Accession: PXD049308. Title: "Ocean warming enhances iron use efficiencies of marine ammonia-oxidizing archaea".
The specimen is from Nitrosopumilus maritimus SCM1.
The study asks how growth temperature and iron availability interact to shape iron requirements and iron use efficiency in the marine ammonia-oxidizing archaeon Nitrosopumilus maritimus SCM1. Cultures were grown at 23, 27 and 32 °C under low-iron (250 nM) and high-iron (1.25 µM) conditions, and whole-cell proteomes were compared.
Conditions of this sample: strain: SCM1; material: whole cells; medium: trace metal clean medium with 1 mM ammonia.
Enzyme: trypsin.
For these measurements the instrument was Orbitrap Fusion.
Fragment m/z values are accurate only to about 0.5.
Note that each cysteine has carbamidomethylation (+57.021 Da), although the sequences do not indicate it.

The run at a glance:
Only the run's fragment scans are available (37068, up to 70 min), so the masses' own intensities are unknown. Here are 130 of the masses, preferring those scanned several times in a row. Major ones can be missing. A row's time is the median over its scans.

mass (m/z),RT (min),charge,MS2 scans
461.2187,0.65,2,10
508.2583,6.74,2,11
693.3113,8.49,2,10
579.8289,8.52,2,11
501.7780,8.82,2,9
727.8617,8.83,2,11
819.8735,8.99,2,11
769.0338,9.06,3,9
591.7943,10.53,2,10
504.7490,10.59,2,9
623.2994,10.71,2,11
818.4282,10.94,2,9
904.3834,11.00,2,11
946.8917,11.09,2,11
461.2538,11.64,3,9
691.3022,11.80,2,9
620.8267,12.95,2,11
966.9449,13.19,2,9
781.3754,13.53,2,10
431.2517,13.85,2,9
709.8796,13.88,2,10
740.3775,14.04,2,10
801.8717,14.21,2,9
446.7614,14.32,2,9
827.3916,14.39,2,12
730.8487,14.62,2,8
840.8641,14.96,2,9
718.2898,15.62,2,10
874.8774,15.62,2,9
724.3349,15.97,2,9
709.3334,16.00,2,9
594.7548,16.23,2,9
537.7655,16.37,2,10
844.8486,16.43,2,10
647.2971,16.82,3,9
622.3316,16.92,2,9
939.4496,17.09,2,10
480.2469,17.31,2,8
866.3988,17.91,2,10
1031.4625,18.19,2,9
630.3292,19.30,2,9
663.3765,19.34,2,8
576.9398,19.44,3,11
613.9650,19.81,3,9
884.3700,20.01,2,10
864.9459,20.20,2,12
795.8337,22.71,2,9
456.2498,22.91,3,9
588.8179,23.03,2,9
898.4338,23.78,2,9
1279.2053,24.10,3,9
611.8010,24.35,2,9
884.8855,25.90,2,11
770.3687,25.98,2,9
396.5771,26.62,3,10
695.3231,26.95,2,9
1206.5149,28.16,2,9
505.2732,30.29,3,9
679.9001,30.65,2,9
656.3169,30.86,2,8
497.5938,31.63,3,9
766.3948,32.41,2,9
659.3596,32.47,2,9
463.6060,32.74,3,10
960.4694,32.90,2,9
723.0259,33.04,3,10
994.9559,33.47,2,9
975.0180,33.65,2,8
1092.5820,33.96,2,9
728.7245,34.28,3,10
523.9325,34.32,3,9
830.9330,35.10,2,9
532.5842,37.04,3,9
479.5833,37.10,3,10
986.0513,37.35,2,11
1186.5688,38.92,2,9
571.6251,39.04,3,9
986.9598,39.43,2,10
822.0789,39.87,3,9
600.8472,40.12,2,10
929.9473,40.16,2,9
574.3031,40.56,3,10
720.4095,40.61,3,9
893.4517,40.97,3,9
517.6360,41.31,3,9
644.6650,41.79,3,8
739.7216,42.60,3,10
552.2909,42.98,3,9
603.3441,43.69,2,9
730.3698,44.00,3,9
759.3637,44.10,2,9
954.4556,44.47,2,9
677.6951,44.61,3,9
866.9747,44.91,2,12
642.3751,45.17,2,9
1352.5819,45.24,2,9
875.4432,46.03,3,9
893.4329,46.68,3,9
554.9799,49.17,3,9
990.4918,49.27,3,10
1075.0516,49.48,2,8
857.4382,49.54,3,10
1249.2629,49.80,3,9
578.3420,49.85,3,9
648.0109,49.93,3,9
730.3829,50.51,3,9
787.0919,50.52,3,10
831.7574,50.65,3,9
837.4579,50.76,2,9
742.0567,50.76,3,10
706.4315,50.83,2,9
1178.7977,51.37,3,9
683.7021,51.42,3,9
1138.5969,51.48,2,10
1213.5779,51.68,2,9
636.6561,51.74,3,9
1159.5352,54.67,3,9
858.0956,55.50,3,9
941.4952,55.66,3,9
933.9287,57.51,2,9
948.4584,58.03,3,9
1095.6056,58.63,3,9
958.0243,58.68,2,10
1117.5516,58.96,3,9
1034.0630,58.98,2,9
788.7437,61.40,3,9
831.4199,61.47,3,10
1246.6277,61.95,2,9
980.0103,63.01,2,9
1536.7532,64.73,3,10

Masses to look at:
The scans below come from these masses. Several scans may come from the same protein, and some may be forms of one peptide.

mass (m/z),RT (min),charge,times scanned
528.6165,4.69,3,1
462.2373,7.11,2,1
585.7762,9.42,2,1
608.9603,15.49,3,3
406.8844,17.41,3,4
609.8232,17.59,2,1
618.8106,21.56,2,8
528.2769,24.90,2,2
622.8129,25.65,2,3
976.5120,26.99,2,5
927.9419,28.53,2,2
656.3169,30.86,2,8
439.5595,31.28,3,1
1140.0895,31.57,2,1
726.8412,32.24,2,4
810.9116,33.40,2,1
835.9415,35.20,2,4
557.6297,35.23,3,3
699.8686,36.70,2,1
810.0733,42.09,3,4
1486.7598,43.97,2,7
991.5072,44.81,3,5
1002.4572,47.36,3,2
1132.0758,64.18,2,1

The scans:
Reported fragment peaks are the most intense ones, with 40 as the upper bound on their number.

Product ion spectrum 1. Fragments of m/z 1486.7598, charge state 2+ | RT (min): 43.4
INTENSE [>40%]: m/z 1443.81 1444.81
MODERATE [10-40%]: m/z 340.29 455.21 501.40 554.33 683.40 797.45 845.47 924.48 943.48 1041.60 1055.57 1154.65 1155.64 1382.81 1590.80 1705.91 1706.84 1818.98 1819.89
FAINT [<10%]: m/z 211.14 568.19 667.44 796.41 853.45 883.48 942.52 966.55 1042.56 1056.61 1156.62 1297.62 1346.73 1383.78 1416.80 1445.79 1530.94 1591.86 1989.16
Candidate: IPIEDVESTAVLDFPPTSSEGTADVAALK
Probability correct: 99%
Protein: Uncharacterized protein (Nmar_1651, A9A1N2)
Fragment ions:
211.14  b2
501.40  y5
568.19  b5
667.44  b6
796.41  b7
845.47  y9
853.45  y17++
883.48  b8
966.55  b9-H2O
1055.57  b10
1056.61  b10 iso1
1154.65  b11
1155.64  b11 iso1
1346.73  y14
1382.81  b13
1383.78  b13 iso1
1443.81  y15
1444.81  y15 iso1
1590.80  y16
1591.86  y16 iso1
1705.91  y17
1706.84  y17 iso1
1818.98  y18
1819.89  y18 iso1
1989.16  y20

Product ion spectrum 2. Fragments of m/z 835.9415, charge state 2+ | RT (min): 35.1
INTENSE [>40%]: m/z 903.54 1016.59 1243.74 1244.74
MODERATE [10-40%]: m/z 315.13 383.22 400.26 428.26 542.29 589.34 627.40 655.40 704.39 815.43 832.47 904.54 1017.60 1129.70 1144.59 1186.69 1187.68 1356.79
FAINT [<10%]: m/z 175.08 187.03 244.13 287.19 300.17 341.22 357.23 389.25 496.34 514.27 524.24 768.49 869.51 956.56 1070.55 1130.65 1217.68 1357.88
Candidate: AGGEIGGIIAQDAETIR
Probability correct: 99%
Protein: 3-dehydroquinate synthase (aroB', A9A235)
Fragment ions:
175.08  y1
287.19  a4
315.13  b4
389.25  y3
400.26  a5
428.26  b5
514.27  a7
524.24  b7-H2O
542.29  b7
589.34  y5
627.40  a8
655.40  b8
704.39  y6
768.49  b9
815.43  y7-NH3
832.47  y7
903.54  y8
904.54  y8 iso1
1016.59  y9
1017.60  y9 iso1
1129.70  y10
1130.65  y10 iso1
1186.69  y11
1187.68  y11 iso1
1243.74  y12
1244.74  y12 iso1
1356.79  y13
1357.88  y13 iso1

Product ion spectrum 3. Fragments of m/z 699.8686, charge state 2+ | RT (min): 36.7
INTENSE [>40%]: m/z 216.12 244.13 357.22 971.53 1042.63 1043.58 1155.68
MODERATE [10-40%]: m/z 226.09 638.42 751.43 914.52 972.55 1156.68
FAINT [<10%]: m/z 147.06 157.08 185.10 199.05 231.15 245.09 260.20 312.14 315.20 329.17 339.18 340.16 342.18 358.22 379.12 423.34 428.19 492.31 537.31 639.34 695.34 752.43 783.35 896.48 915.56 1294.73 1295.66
Candidate: NEIAGYITNYIK
Probability correct: 99%
Protein: Small ribosomal subunit protein eS17 (rps17e, A9A3R4)
Fragment ions:
147.06  y1
216.12  a2
226.09  b2-H2O
244.13  b2
260.20  y2
329.17  a3
339.18  b3-H2O
340.16  b3-NH3
357.22  b3
358.22  b3 iso1
423.34  y3
428.19  b4
537.31  y4
638.42  y5
639.34  y5 iso1
751.43  y6
752.43  y6 iso1
896.48  y7-H2O
914.52  y7
915.56  y7 iso1
971.53  y8
972.55  y8 iso1
1042.63  y9
1043.58  y9 iso1
1155.68  y10
1156.68  y10 iso1

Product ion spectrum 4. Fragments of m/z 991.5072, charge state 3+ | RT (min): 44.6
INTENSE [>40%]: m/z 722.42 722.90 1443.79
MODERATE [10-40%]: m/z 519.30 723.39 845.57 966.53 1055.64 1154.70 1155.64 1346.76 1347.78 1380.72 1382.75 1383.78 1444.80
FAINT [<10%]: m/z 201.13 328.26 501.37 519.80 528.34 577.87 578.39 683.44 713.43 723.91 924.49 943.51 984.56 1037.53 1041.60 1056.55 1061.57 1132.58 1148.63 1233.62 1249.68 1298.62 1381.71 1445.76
Same neutral mass as scan 1, at another charge. Shared peaks include that scan's b10, b11, b13, y5, y9, y14 and y15.
Candidate: IPIEDVESTAVLDFPPTSSEGTADVAALK
Probability correct: 90%
Protein: Uncharacterized protein (Nmar_1651, A9A1N2)
Fragment ions:
501.37  y5
528.34  b10++
577.87  b11++
713.43  y15-H2O++
722.42  y15++
845.57  y9
966.53  b9-H2O
984.56  b9
1037.53  b10-H2O
1055.64  b10
1056.55  b10 iso1
1061.57  y11
1148.63  y12
1154.70  b11
1155.64  b11 iso1
1249.68  y13
1346.76  y14
1347.78  y14 iso1
1382.75  b13
1383.78  b13 iso1
1443.79  y15
1444.80  y15 iso1

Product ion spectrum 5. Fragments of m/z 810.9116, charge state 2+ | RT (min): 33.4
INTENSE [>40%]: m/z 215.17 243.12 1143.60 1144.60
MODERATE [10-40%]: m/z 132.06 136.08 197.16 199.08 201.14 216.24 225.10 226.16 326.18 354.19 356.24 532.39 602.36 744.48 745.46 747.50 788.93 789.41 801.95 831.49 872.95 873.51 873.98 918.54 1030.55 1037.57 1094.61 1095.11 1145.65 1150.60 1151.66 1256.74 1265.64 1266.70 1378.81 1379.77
Candidate: NQIDLDDEGYVVLK
Probability correct: 90%
Protein: Thioredoxin reductase (Nmar_0672, A9A479)
Fragment ions:
136.08  Imm-Y
215.17  a2
225.10  b2-H2O
226.16  b2-NH3
243.12  b2
356.24  b3
789.41  y7-H2O
801.95  parent-H2O++
1037.57  y9
1150.60  y10
1265.64  y11
1266.70  y11 iso1
1378.81  y12
1379.77  y12 iso1

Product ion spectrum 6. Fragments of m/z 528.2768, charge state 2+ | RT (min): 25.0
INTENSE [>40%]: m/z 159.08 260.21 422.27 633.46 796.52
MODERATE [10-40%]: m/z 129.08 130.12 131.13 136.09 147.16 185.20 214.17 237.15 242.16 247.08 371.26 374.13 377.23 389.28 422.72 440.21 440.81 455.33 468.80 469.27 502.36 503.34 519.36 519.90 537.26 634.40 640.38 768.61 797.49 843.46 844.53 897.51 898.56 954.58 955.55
Candidate: TGTYMIELK
Probability correct: 99%
Protein: Uncharacterized protein (Nmar_1651, A9A1N2)
Fragment ions:
129.08  y1-H2O
131.13  a2
136.09  Imm-Y
147.16  y1
159.08  b2
242.16  b3-H2O
260.21  y2 or b3
371.26  y3-H2O
389.28  y3
502.36  y4
503.34  y4 iso1
519.36  parent-H2O++
633.46  y5
634.40  y5 iso1
796.52  y6
797.49  y6 iso1
897.51  y7
898.56  y7 iso1
954.58  y8

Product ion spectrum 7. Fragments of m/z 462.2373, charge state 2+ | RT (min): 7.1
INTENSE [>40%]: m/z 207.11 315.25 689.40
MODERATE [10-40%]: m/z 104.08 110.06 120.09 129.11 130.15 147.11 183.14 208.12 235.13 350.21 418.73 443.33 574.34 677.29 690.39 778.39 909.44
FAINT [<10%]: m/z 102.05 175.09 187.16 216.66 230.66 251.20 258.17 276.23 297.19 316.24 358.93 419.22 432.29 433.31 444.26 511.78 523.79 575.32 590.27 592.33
Candidate: SFDMKPAK
Probability correct: 99%
Protein: 3-dehydroquinate synthase (aroB', A9A235)
Fragment ions:
104.08  Imm-M
120.09  Imm-F
129.11  y1-H2O
147.11  y1
207.11  a2
235.13  b2
297.19  y3-H2O
315.25  y3
350.21  b3
418.73  y7++
443.33  y4
574.34  y5
575.32  y5 iso1
592.33  b5-NH3
689.40  y6
690.39  y6 iso1

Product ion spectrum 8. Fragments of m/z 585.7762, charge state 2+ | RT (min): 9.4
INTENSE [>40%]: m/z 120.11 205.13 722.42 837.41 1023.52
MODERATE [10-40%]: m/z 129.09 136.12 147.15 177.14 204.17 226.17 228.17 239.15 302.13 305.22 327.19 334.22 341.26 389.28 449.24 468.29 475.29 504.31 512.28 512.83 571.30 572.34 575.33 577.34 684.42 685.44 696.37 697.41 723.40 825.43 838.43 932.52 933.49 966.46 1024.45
Candidate: FGEDFADNKK
Probability correct: 99%
Protein: Small ribosomal subunit protein eS17 (rps17e, A9A3R4)
Fragment ions:
129.09  y1-H2O
147.15  y1
177.14  a2
205.13  b2
334.22  b3
389.28  y3
449.24  b4
504.31  y4
512.28  y9++
575.33  y5
722.42  y6
723.40  y6 iso1
837.41  y7
838.43  y7 iso1
966.46  y8
1023.52  y9

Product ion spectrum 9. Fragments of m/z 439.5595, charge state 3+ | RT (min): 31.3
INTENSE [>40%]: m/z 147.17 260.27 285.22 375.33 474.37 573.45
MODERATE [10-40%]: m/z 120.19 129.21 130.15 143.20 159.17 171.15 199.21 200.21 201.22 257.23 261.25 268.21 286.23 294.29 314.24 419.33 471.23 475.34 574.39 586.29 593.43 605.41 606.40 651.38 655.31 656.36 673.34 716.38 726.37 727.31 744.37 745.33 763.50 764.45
Candidate: FHWDSAVVDIK
Probability correct: 99%
Protein: Thioredoxin reductase (Nmar_0672, A9A479)
Fragment ions:
120.19  Imm-F
129.21  y1-H2O
143.20  b2++
147.17  y1
159.17  Imm-W
257.23  a2
260.27  y2
285.22  b2
375.33  y3
471.23  b3
474.37  y4
475.34  y4 iso1
573.45  y5
574.39  y5 iso1
586.29  b4
655.31  b5-H2O
656.36  b5-H2O iso1
673.34  b5
726.37  b6-H2O
727.31  b6-H2O iso1
744.37  b6
745.33  b6 iso1

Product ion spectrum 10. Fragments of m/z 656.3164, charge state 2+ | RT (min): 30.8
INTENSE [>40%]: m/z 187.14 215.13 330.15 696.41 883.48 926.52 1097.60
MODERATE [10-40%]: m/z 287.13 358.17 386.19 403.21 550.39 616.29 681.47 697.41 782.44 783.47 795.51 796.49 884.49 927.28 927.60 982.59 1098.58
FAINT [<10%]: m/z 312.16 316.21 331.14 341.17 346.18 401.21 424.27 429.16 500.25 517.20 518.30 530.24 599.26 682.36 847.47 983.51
Candidate: DVDVTTMFGGAAK
Probability correct: 99%
Protein: Uncharacterized protein (Nmar_1651, A9A1N2)
Fragment ions:
187.14  a2
215.13  b2
312.16  b3-H2O
330.15  b3
341.17  y7++
346.18  y4
386.19  y5-NH3
401.21  a4
403.21  y5
429.16  b4
530.24  b5
550.39  y6
681.47  y7
682.36  y7 iso1
782.44  y8
783.47  y8 iso1
883.48  y9
884.49  y9 iso1
982.59  y10
983.51  y10 iso1
1097.60  y11
1098.58  y11 iso1

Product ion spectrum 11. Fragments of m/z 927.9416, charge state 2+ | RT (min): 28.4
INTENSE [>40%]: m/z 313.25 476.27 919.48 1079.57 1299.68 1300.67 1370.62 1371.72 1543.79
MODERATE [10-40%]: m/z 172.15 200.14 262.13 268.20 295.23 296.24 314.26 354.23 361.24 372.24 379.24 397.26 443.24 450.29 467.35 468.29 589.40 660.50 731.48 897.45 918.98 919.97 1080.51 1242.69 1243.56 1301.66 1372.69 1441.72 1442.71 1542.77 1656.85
Candidate: QAITAAGYGCMAAIDVDK
Probability correct: 99%
Protein: Thioredoxin reductase (Nmar_0672, A9A479)
Fragment ions:
172.15  a2
200.14  b2
262.13  y2
295.23  b3-H2O
296.24  b3-NH3
313.25  b3
361.24  y3
397.26  b4-NH3
467.35  b5-H2O
468.29  b5-NH3
476.27  y4
589.40  y5
660.50  y6
731.48  y7
918.98  parent-H2O++
1079.57  y10
1080.51  y10 iso1
1242.69  y11
1243.56  y11 iso1
1299.68  y12
1370.62  y13
1371.72  y13 iso1
1441.72  y14
1442.71  y14 iso1
1542.77  y15

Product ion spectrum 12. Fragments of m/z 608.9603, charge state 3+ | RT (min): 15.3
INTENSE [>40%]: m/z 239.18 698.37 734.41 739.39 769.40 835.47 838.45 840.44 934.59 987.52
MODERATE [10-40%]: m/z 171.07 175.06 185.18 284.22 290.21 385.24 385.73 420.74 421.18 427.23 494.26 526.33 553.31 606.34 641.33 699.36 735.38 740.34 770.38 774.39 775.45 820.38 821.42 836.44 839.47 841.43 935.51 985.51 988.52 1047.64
Candidate: THTNVEGVFAAGDVHDR
Probability correct: 99%
Protein: Thioredoxin reductase (Nmar_0672, A9A479)
Fragment ions:
175.06  y1
239.18  b2
290.21  y2
385.24  y7++
420.74  y8++
427.23  y3
494.26  y9++
526.33  y4
553.31  b5
641.33  y5
698.37  y6
699.36  y6 iso1
739.39  b7
740.34  b7 iso1
769.40  y7
770.38  y7 iso1
838.45  b8
839.47  b8 iso1
840.44  y8
841.43  y8 iso1
985.51  b9
987.52  y9
988.52  y9 iso1

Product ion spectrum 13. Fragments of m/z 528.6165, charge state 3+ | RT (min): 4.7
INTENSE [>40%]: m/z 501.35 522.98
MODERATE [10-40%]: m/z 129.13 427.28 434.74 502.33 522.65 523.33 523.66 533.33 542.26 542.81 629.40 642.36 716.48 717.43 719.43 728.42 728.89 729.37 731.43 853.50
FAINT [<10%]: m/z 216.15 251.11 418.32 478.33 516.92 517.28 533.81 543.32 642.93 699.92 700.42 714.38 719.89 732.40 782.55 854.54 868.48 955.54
Candidate: KGDTVMVHSKPATGR
Probability correct: 99%
Protein: 3-dehydroquinate synthase (aroB', A9A235)
Fragment ions:
427.28  y8++
434.74  b8++
478.33  b9++
501.35  y5 or b5
522.98  parent-H2O+++
533.33  b10-H2O++ or y10-H2O++
542.26  y10++ or b10++
629.40  y6
642.36  y12++
699.92  y13++
714.38  b7-NH3
716.48  y7
717.43  y7 iso1
719.43  y14-H2O++
728.42  y14++
731.43  b7
732.40  b7 iso1
853.50  y8
854.54  y8 iso1
868.48  b8
955.54  b9

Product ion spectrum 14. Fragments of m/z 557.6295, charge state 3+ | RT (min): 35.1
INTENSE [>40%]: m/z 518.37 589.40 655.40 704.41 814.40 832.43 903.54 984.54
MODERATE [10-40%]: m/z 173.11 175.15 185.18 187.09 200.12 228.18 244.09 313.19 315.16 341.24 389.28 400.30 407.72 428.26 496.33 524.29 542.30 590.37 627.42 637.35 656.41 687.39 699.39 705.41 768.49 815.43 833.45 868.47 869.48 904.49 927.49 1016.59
The same neutral mass as scan 2, at another charge and at about the same time. Recurring here: scan 2's b9, y1, y3, y5, y6, y7, y8 and y9.
Candidate: AGGEIGGIIAQDAETIR
Probability correct: 99%
Protein: 3-dehydroquinate synthase (aroB', A9A235)
Fragment ions:
175.15  y1
315.16  b4
389.28  y3
400.30  a5
428.26  b5
518.37  y4
524.29  b7-H2O
542.30  b7
589.40  y5
590.37  y5 iso1
637.35  b8-H2O
655.40  b8
656.41  b8 iso1
687.39  y6-NH3
704.41  y6
705.41  y6 iso1
768.49  b9
832.43  y7
833.45  y7 iso1
903.54  y8
904.49  y8 iso1
1016.59  y9

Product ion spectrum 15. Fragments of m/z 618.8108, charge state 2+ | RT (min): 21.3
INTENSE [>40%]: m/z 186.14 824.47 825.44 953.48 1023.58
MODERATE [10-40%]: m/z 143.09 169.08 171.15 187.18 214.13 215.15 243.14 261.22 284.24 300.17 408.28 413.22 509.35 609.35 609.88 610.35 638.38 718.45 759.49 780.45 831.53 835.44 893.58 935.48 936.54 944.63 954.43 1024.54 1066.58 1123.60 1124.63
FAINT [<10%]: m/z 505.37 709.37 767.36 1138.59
Candidate: LGLEGEETFGGK
Probability correct: 99%
Protein: Thioredoxin reductase (Nmar_0672, A9A479)
Fragment ions:
143.09  a2
171.15  b2
186.14  y2-H2O
243.14  y3-H2O
261.22  y3
284.24  b3
408.28  y4
413.22  b4
509.35  y5
609.88  parent-H2O++
638.38  y6
767.36  y7
824.47  y8
825.44  y8 iso1
935.48  y9-H2O
936.54  y9-NH3
953.48  y9
954.43  y9 iso1
1066.58  y10
1123.60  y11
1124.63  y11 iso1

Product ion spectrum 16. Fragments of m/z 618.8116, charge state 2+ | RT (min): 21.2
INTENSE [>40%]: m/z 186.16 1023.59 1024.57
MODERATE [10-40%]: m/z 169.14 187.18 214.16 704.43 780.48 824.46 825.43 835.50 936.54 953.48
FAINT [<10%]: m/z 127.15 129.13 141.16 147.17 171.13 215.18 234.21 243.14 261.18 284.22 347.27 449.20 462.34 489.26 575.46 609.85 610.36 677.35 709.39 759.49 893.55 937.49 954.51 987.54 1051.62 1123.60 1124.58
The same precursor as scan 15 and at about the same time. The peaks in common include scan 15's b2, b3, y3, y8, y9 and y11.
Candidate: LGLEGEETFGGK
Probability correct: 95%
Protein: Thioredoxin reductase (Nmar_0672, A9A479)
Fragment ions:
129.13  y1-H2O
147.17  y1
171.13  b2
186.16  y2-H2O
243.14  y3-H2O
261.18  y3
284.22  b3
609.85  parent-H2O++
824.46  y8
825.43  y8 iso1
953.48  y9
954.51  y9 iso1
1123.60  y11
1124.58  y11 iso1

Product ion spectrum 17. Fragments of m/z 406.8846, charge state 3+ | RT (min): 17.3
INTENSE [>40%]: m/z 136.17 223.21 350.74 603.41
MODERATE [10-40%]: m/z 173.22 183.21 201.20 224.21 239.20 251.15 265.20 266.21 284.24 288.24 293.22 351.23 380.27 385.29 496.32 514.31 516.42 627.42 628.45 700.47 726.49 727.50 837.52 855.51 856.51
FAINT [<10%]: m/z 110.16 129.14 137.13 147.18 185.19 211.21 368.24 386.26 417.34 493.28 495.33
Candidate: LSYEVLETHK
Probability correct: 99%
Protein: Small ribosomal subunit protein eS17 (rps17e, A9A3R4)
Fragment ions:
110.16  Imm-H
129.14  y1-H2O
136.17  Imm-Y
147.18  y1
173.22  a2
183.21  b2-H2O
201.20  b2
284.24  y2
368.24  y3-NH3
385.29  y3
386.26  y3 iso1
493.28  b4
496.32  y4-H2O
514.31  y4
627.42  y5
628.45  y5 iso1
726.49  y6
727.50  y6 iso1
837.52  y7-H2O
855.51  y7
856.51  y7 iso1

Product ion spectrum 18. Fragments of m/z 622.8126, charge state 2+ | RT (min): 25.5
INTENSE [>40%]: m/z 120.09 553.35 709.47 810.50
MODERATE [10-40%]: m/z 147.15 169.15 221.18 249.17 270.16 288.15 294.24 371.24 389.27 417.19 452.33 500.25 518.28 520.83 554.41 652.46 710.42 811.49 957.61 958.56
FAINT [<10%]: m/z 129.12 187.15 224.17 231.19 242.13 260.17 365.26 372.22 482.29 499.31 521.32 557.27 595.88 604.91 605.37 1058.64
Candidate: EGTFTGVTSAFK
Probability correct: 99%
Protein: Uncharacterized protein (Nmar_1651, A9A1N2)
Fragment ions:
120.09  Imm-F
129.12  y1-H2O
147.15  y1
169.15  b2-H2O
187.15  b2
260.17  a3
270.16  b3-H2O
288.15  b3
294.24  y2
365.26  y3
417.19  b4-H2O
452.33  y4
518.28  b5-H2O
520.83  y10-H2O++
553.35  y5
554.41  y5 iso1
652.46  y6
709.47  y7
710.42  y7 iso1
810.50  y8
811.49  y8 iso1
957.61  y9
958.56  y9 iso1
1058.64  y10

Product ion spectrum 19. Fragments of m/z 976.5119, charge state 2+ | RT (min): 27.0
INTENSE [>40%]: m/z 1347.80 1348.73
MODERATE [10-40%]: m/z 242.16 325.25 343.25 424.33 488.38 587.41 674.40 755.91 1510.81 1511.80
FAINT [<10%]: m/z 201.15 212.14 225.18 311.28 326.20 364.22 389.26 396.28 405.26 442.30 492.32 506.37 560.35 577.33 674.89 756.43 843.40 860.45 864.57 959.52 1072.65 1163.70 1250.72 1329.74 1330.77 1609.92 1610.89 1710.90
Candidate: LQTVYPSNNANYVVLEK
Probability correct: 99%
Protein: 3-dehydroquinate synthase (aroB', A9A235)
Fragment ions:
225.18  b2-NH3
242.16  b2
325.25  b3-H2O
343.25  b3
389.26  y3
424.33  b4-H2O
442.30  b4
488.38  y4
577.33  a5
587.41  y5 or b5-H2O
674.40  a6 or y12++
755.91  y13++
864.57  y7
1163.70  y10
1250.72  y11
1329.74  y12-H2O
1330.77  y12-NH3
1347.80  y12
1348.73  y12 iso1
1510.81  y13
1511.80  y13 iso1
1609.92  y14
1610.89  y14 iso1
1710.90  y15

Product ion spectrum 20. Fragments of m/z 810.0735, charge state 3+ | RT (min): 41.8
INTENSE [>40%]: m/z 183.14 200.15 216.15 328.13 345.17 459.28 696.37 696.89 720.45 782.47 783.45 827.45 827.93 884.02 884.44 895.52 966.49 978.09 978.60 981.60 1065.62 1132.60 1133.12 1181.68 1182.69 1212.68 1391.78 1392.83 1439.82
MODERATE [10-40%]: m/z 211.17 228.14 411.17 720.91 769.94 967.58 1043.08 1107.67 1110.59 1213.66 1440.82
Candidate: TNEESTLDVGGLFVAIGHEPNTK
Probability correct: 99%
Protein: Thioredoxin reductase (Nmar_0672, A9A479)
Fragment ions:
216.15  b2
328.13  b3-NH3
345.17  b3
459.28  y4
720.45  y14++
769.94  y15++
782.47  y7
827.45  y16++
884.44  y17++
895.52  y8
966.49  y9
967.58  y9 iso1
978.09  y19++
1065.62  y10
1212.68  y11
1213.66  y11 iso1
1439.82  y14
1440.82  y14 iso1

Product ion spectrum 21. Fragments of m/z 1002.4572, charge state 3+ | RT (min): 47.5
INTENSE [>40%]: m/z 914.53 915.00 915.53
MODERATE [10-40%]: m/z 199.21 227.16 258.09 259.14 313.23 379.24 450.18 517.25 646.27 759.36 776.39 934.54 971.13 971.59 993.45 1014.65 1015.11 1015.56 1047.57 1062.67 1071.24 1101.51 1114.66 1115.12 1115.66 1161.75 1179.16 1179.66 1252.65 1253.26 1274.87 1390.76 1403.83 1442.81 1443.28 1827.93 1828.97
Candidate: QAITAAGYGCMAAIDVDKYLTESADNQE
Probability correct: 60%
Could also be: anything else (confidence 40%)
Protein: Thioredoxin reductase (Nmar_0672, A9A479), if the peptide is right
Fragment ions:
258.09  y2-H2O
313.23  b3
646.27  y6-NH3
759.36  b8-NH3
776.39  b8
993.45  b10
1403.83  y26++

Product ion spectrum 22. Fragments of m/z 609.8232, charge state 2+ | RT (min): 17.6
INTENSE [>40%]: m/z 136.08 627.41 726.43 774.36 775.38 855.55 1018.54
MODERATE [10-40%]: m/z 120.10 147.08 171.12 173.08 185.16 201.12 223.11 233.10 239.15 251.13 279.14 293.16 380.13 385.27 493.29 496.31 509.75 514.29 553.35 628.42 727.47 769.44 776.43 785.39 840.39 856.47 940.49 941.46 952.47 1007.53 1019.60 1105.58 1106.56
Same neutral mass as scan 17, at another charge and at about the same time. The peaks in common include that scan's b2, b4, y1, y3, y4, y5, y6 and y7.
Candidate: LSYEVLETHK
Probability correct: 99%
Protein: Small ribosomal subunit protein eS17 (rps17e, A9A3R4)
Fragment ions:
136.08  Imm-Y
147.08  y1
173.08  a2
201.12  b2
385.27  y3
493.29  b4
496.31  y4-H2O
509.75  y8++
514.29  y4
553.35  y9++
627.41  y5
628.42  y5 iso1
726.43  y6
727.47  y6 iso1
855.55  y7
856.47  y7 iso1
1018.54  y8
1019.60  y8 iso1
1105.58  y9
1106.56  y9 iso1

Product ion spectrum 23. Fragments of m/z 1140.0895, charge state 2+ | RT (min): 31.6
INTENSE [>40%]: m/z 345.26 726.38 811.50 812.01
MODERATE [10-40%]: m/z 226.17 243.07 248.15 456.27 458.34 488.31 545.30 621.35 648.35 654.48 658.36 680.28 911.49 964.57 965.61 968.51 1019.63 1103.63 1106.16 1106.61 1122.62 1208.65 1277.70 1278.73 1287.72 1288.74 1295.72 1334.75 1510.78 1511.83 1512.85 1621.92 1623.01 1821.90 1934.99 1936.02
Candidate: IEVNSDPRPGYYFSPVIPTK
Probability correct: 90%
Protein: Uncharacterized protein (Nmar_1651, A9A1N2)
Fragment ions:
226.17  b2-NH3
243.07  b2
248.15  y2
345.26  y3
456.27  b4
458.34  y4
654.48  y6
658.36  b6
811.50  y14++
911.49  b8
1510.78  a13
1621.92  y14
1623.01  y14 iso1
1821.90  b16
1934.99  b17
1936.02  b17 iso1

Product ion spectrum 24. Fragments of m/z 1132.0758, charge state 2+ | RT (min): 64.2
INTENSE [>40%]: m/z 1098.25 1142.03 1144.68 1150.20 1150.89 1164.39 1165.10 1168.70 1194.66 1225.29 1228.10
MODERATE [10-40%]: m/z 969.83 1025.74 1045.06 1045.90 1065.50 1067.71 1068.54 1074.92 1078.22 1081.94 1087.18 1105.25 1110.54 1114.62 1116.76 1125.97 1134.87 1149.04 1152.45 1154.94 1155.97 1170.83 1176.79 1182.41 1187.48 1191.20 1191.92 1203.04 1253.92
Candidate: NQELVVVGGGDSAVEEATFLTK
Probability correct: 60%
Could also be: anything else (confidence 40%)
Protein: Thioredoxin reductase (Nmar_0672, A9A479), if the peptide is right
Fragment ions: none made

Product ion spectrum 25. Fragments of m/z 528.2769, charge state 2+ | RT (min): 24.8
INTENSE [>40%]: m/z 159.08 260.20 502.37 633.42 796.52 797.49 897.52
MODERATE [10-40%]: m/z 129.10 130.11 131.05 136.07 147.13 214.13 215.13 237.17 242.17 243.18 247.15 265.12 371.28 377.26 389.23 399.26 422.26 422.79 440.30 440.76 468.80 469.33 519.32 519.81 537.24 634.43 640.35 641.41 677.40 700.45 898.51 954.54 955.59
The same precursor as scan 6 and at about the same time. Recurring here: that scan's b2, y1, y3, y4, y5, y6, y7 and y8.
Candidate: TGTYMIELK
Probability correct: 99%
Protein: Uncharacterized protein (Nmar_1651, A9A1N2)
Fragment ions:
129.10  y1-H2O
131.05  a2
136.07  Imm-Y
147.13  y1
159.08  b2
242.17  b3-H2O
260.20  y2 or b3
371.28  y3-H2O
389.23  y3
440.30  y7-H2O++
468.80  y8-H2O++
502.37  y4
519.32  parent-H2O++
633.42  y5
634.43  y5 iso1
796.52  y6
797.49  y6 iso1
897.52  y7
898.51  y7 iso1
954.54  y8
955.59  y8 iso1

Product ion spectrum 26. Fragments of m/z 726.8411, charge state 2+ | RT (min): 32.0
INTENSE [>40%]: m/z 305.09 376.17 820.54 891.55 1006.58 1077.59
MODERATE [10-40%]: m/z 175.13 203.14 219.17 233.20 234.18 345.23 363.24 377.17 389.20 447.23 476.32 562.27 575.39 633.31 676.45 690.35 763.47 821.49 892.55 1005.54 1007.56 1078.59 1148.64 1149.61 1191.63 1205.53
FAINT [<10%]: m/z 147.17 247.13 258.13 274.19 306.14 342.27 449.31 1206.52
Candidate: (+42.01)-MMAADAGSTVLESK
Probability correct: 99%
Protein: Thioredoxin reductase (Nmar_0672, A9A479)
Fragment ions:
147.17  y1
234.18  y2
305.09  b2
345.23  y3-H2O
363.24  y3
376.17  b3
377.17  b3 iso1
447.23  b4
476.32  y4
562.27  b5
575.39  y5
633.31  b6
676.45  y6
690.35  b7
763.47  y7
820.54  y8
821.49  y8 iso1
891.55  y9
892.55  y9 iso1
1006.58  y10
1007.56  y10 iso1
1077.59  y11
1078.59  y11 iso1
1148.64  y12
1149.61  y12 iso1
1191.63  a12

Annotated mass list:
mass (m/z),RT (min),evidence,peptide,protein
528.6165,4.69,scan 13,KGDTVMVHSKPATGR,aroB'
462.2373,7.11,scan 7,SFDMKPAK,aroB'
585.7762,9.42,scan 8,FGEDFADNKK,rps17e
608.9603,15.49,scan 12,THTNVEGVFAAGDVHDR,Thioredoxin reductase (A9A479)
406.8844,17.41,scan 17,LSYEVLETHK,rps17e
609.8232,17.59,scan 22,LSYEVLETHK,rps17e
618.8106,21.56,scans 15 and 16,LGLEGEETFGGK,Thioredoxin reductase (A9A479)
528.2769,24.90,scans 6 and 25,TGTYMIELK,Uncharacterized protein (A9A1N2)
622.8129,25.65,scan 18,EGTFTGVTSAFK,Uncharacterized protein (A9A1N2)
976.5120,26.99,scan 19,LQTVYPSNNANYVVLEK,aroB'
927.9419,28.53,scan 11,QAITAAGYGCMAAIDVDK,Thioredoxin reductase (A9A479)
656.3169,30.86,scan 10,DVDVTTMFGGAAK,Uncharacterized protein (A9A1N2)
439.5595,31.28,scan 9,FHWDSAVVDIK,Thioredoxin reductase (A9A479)
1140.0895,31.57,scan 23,IEVNSDPRPGYYFSPVIPTK,Uncharacterized protein (A9A1N2)
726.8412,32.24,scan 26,(+42.01)-MMAADAGSTVLESK,Thioredoxin reductase (A9A479)
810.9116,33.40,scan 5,NQIDLDDEGYVVLK,Thioredoxin reductase (A9A479)
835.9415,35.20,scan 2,AGGEIGGIIAQDAETIR,aroB'
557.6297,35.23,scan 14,AGGEIGGIIAQDAETIR,aroB'
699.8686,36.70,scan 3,NEIAGYITNYIK,rps17e
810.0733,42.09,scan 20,TNEESTLDVGGLFVAIGHEPNTK,Thioredoxin reductase (A9A479)
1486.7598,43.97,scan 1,IPIEDVESTAVLDFPPTSSEGTADVAALK,Uncharacterized protein (A9A1N2)
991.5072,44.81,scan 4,IPIEDVESTAVLDFPPTSSEGTADVAALK,Uncharacterized protein (A9A1N2)
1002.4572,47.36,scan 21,QAITAAGYGCMAAIDVDKYLTESADNQE (uncertain),"Thioredoxin reductase (A9A479), if the peptide is right"
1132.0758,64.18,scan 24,NQELVVVGGGDSAVEEATFLTK (uncertain),"Thioredoxin reductase (A9A479), if the peptide is right"

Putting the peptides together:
- Scans 1, 4, 6, 10, 18, 23 and 25: 5 peptides of Uncharacterized protein (Nmar_1651, A9A1N2). These scans cover residues 83-107, 109-137 and 149-177 of its 230 residues.
- Scans 2, 7, 13, 14 and 19: 4 peptides of 3-dehydroquinate synthase (aroB', A9A235). These scans cover residues 47-63, 171-178, 293-309 and 325-339 of its 353 residues.
- Scans 3, 8, 17 and 22: 3 peptides of Small ribosomal subunit protein eS17 (rps17e, A9A3R4). These scans cover residues 7-16, 19-28 and 43-54 of its 129 residues.
- Scans 5, 9, 11, 12, 15, 16, 20 and 26: 7 peptides of Thioredoxin reductase (Nmar_0672, A9A479). These scans cover residues 1-14, 141-152, 220-230, 245-267, 271-284, 287-303 and 307-324 of its 334 residues. Scans 21 and 24 may belong here too.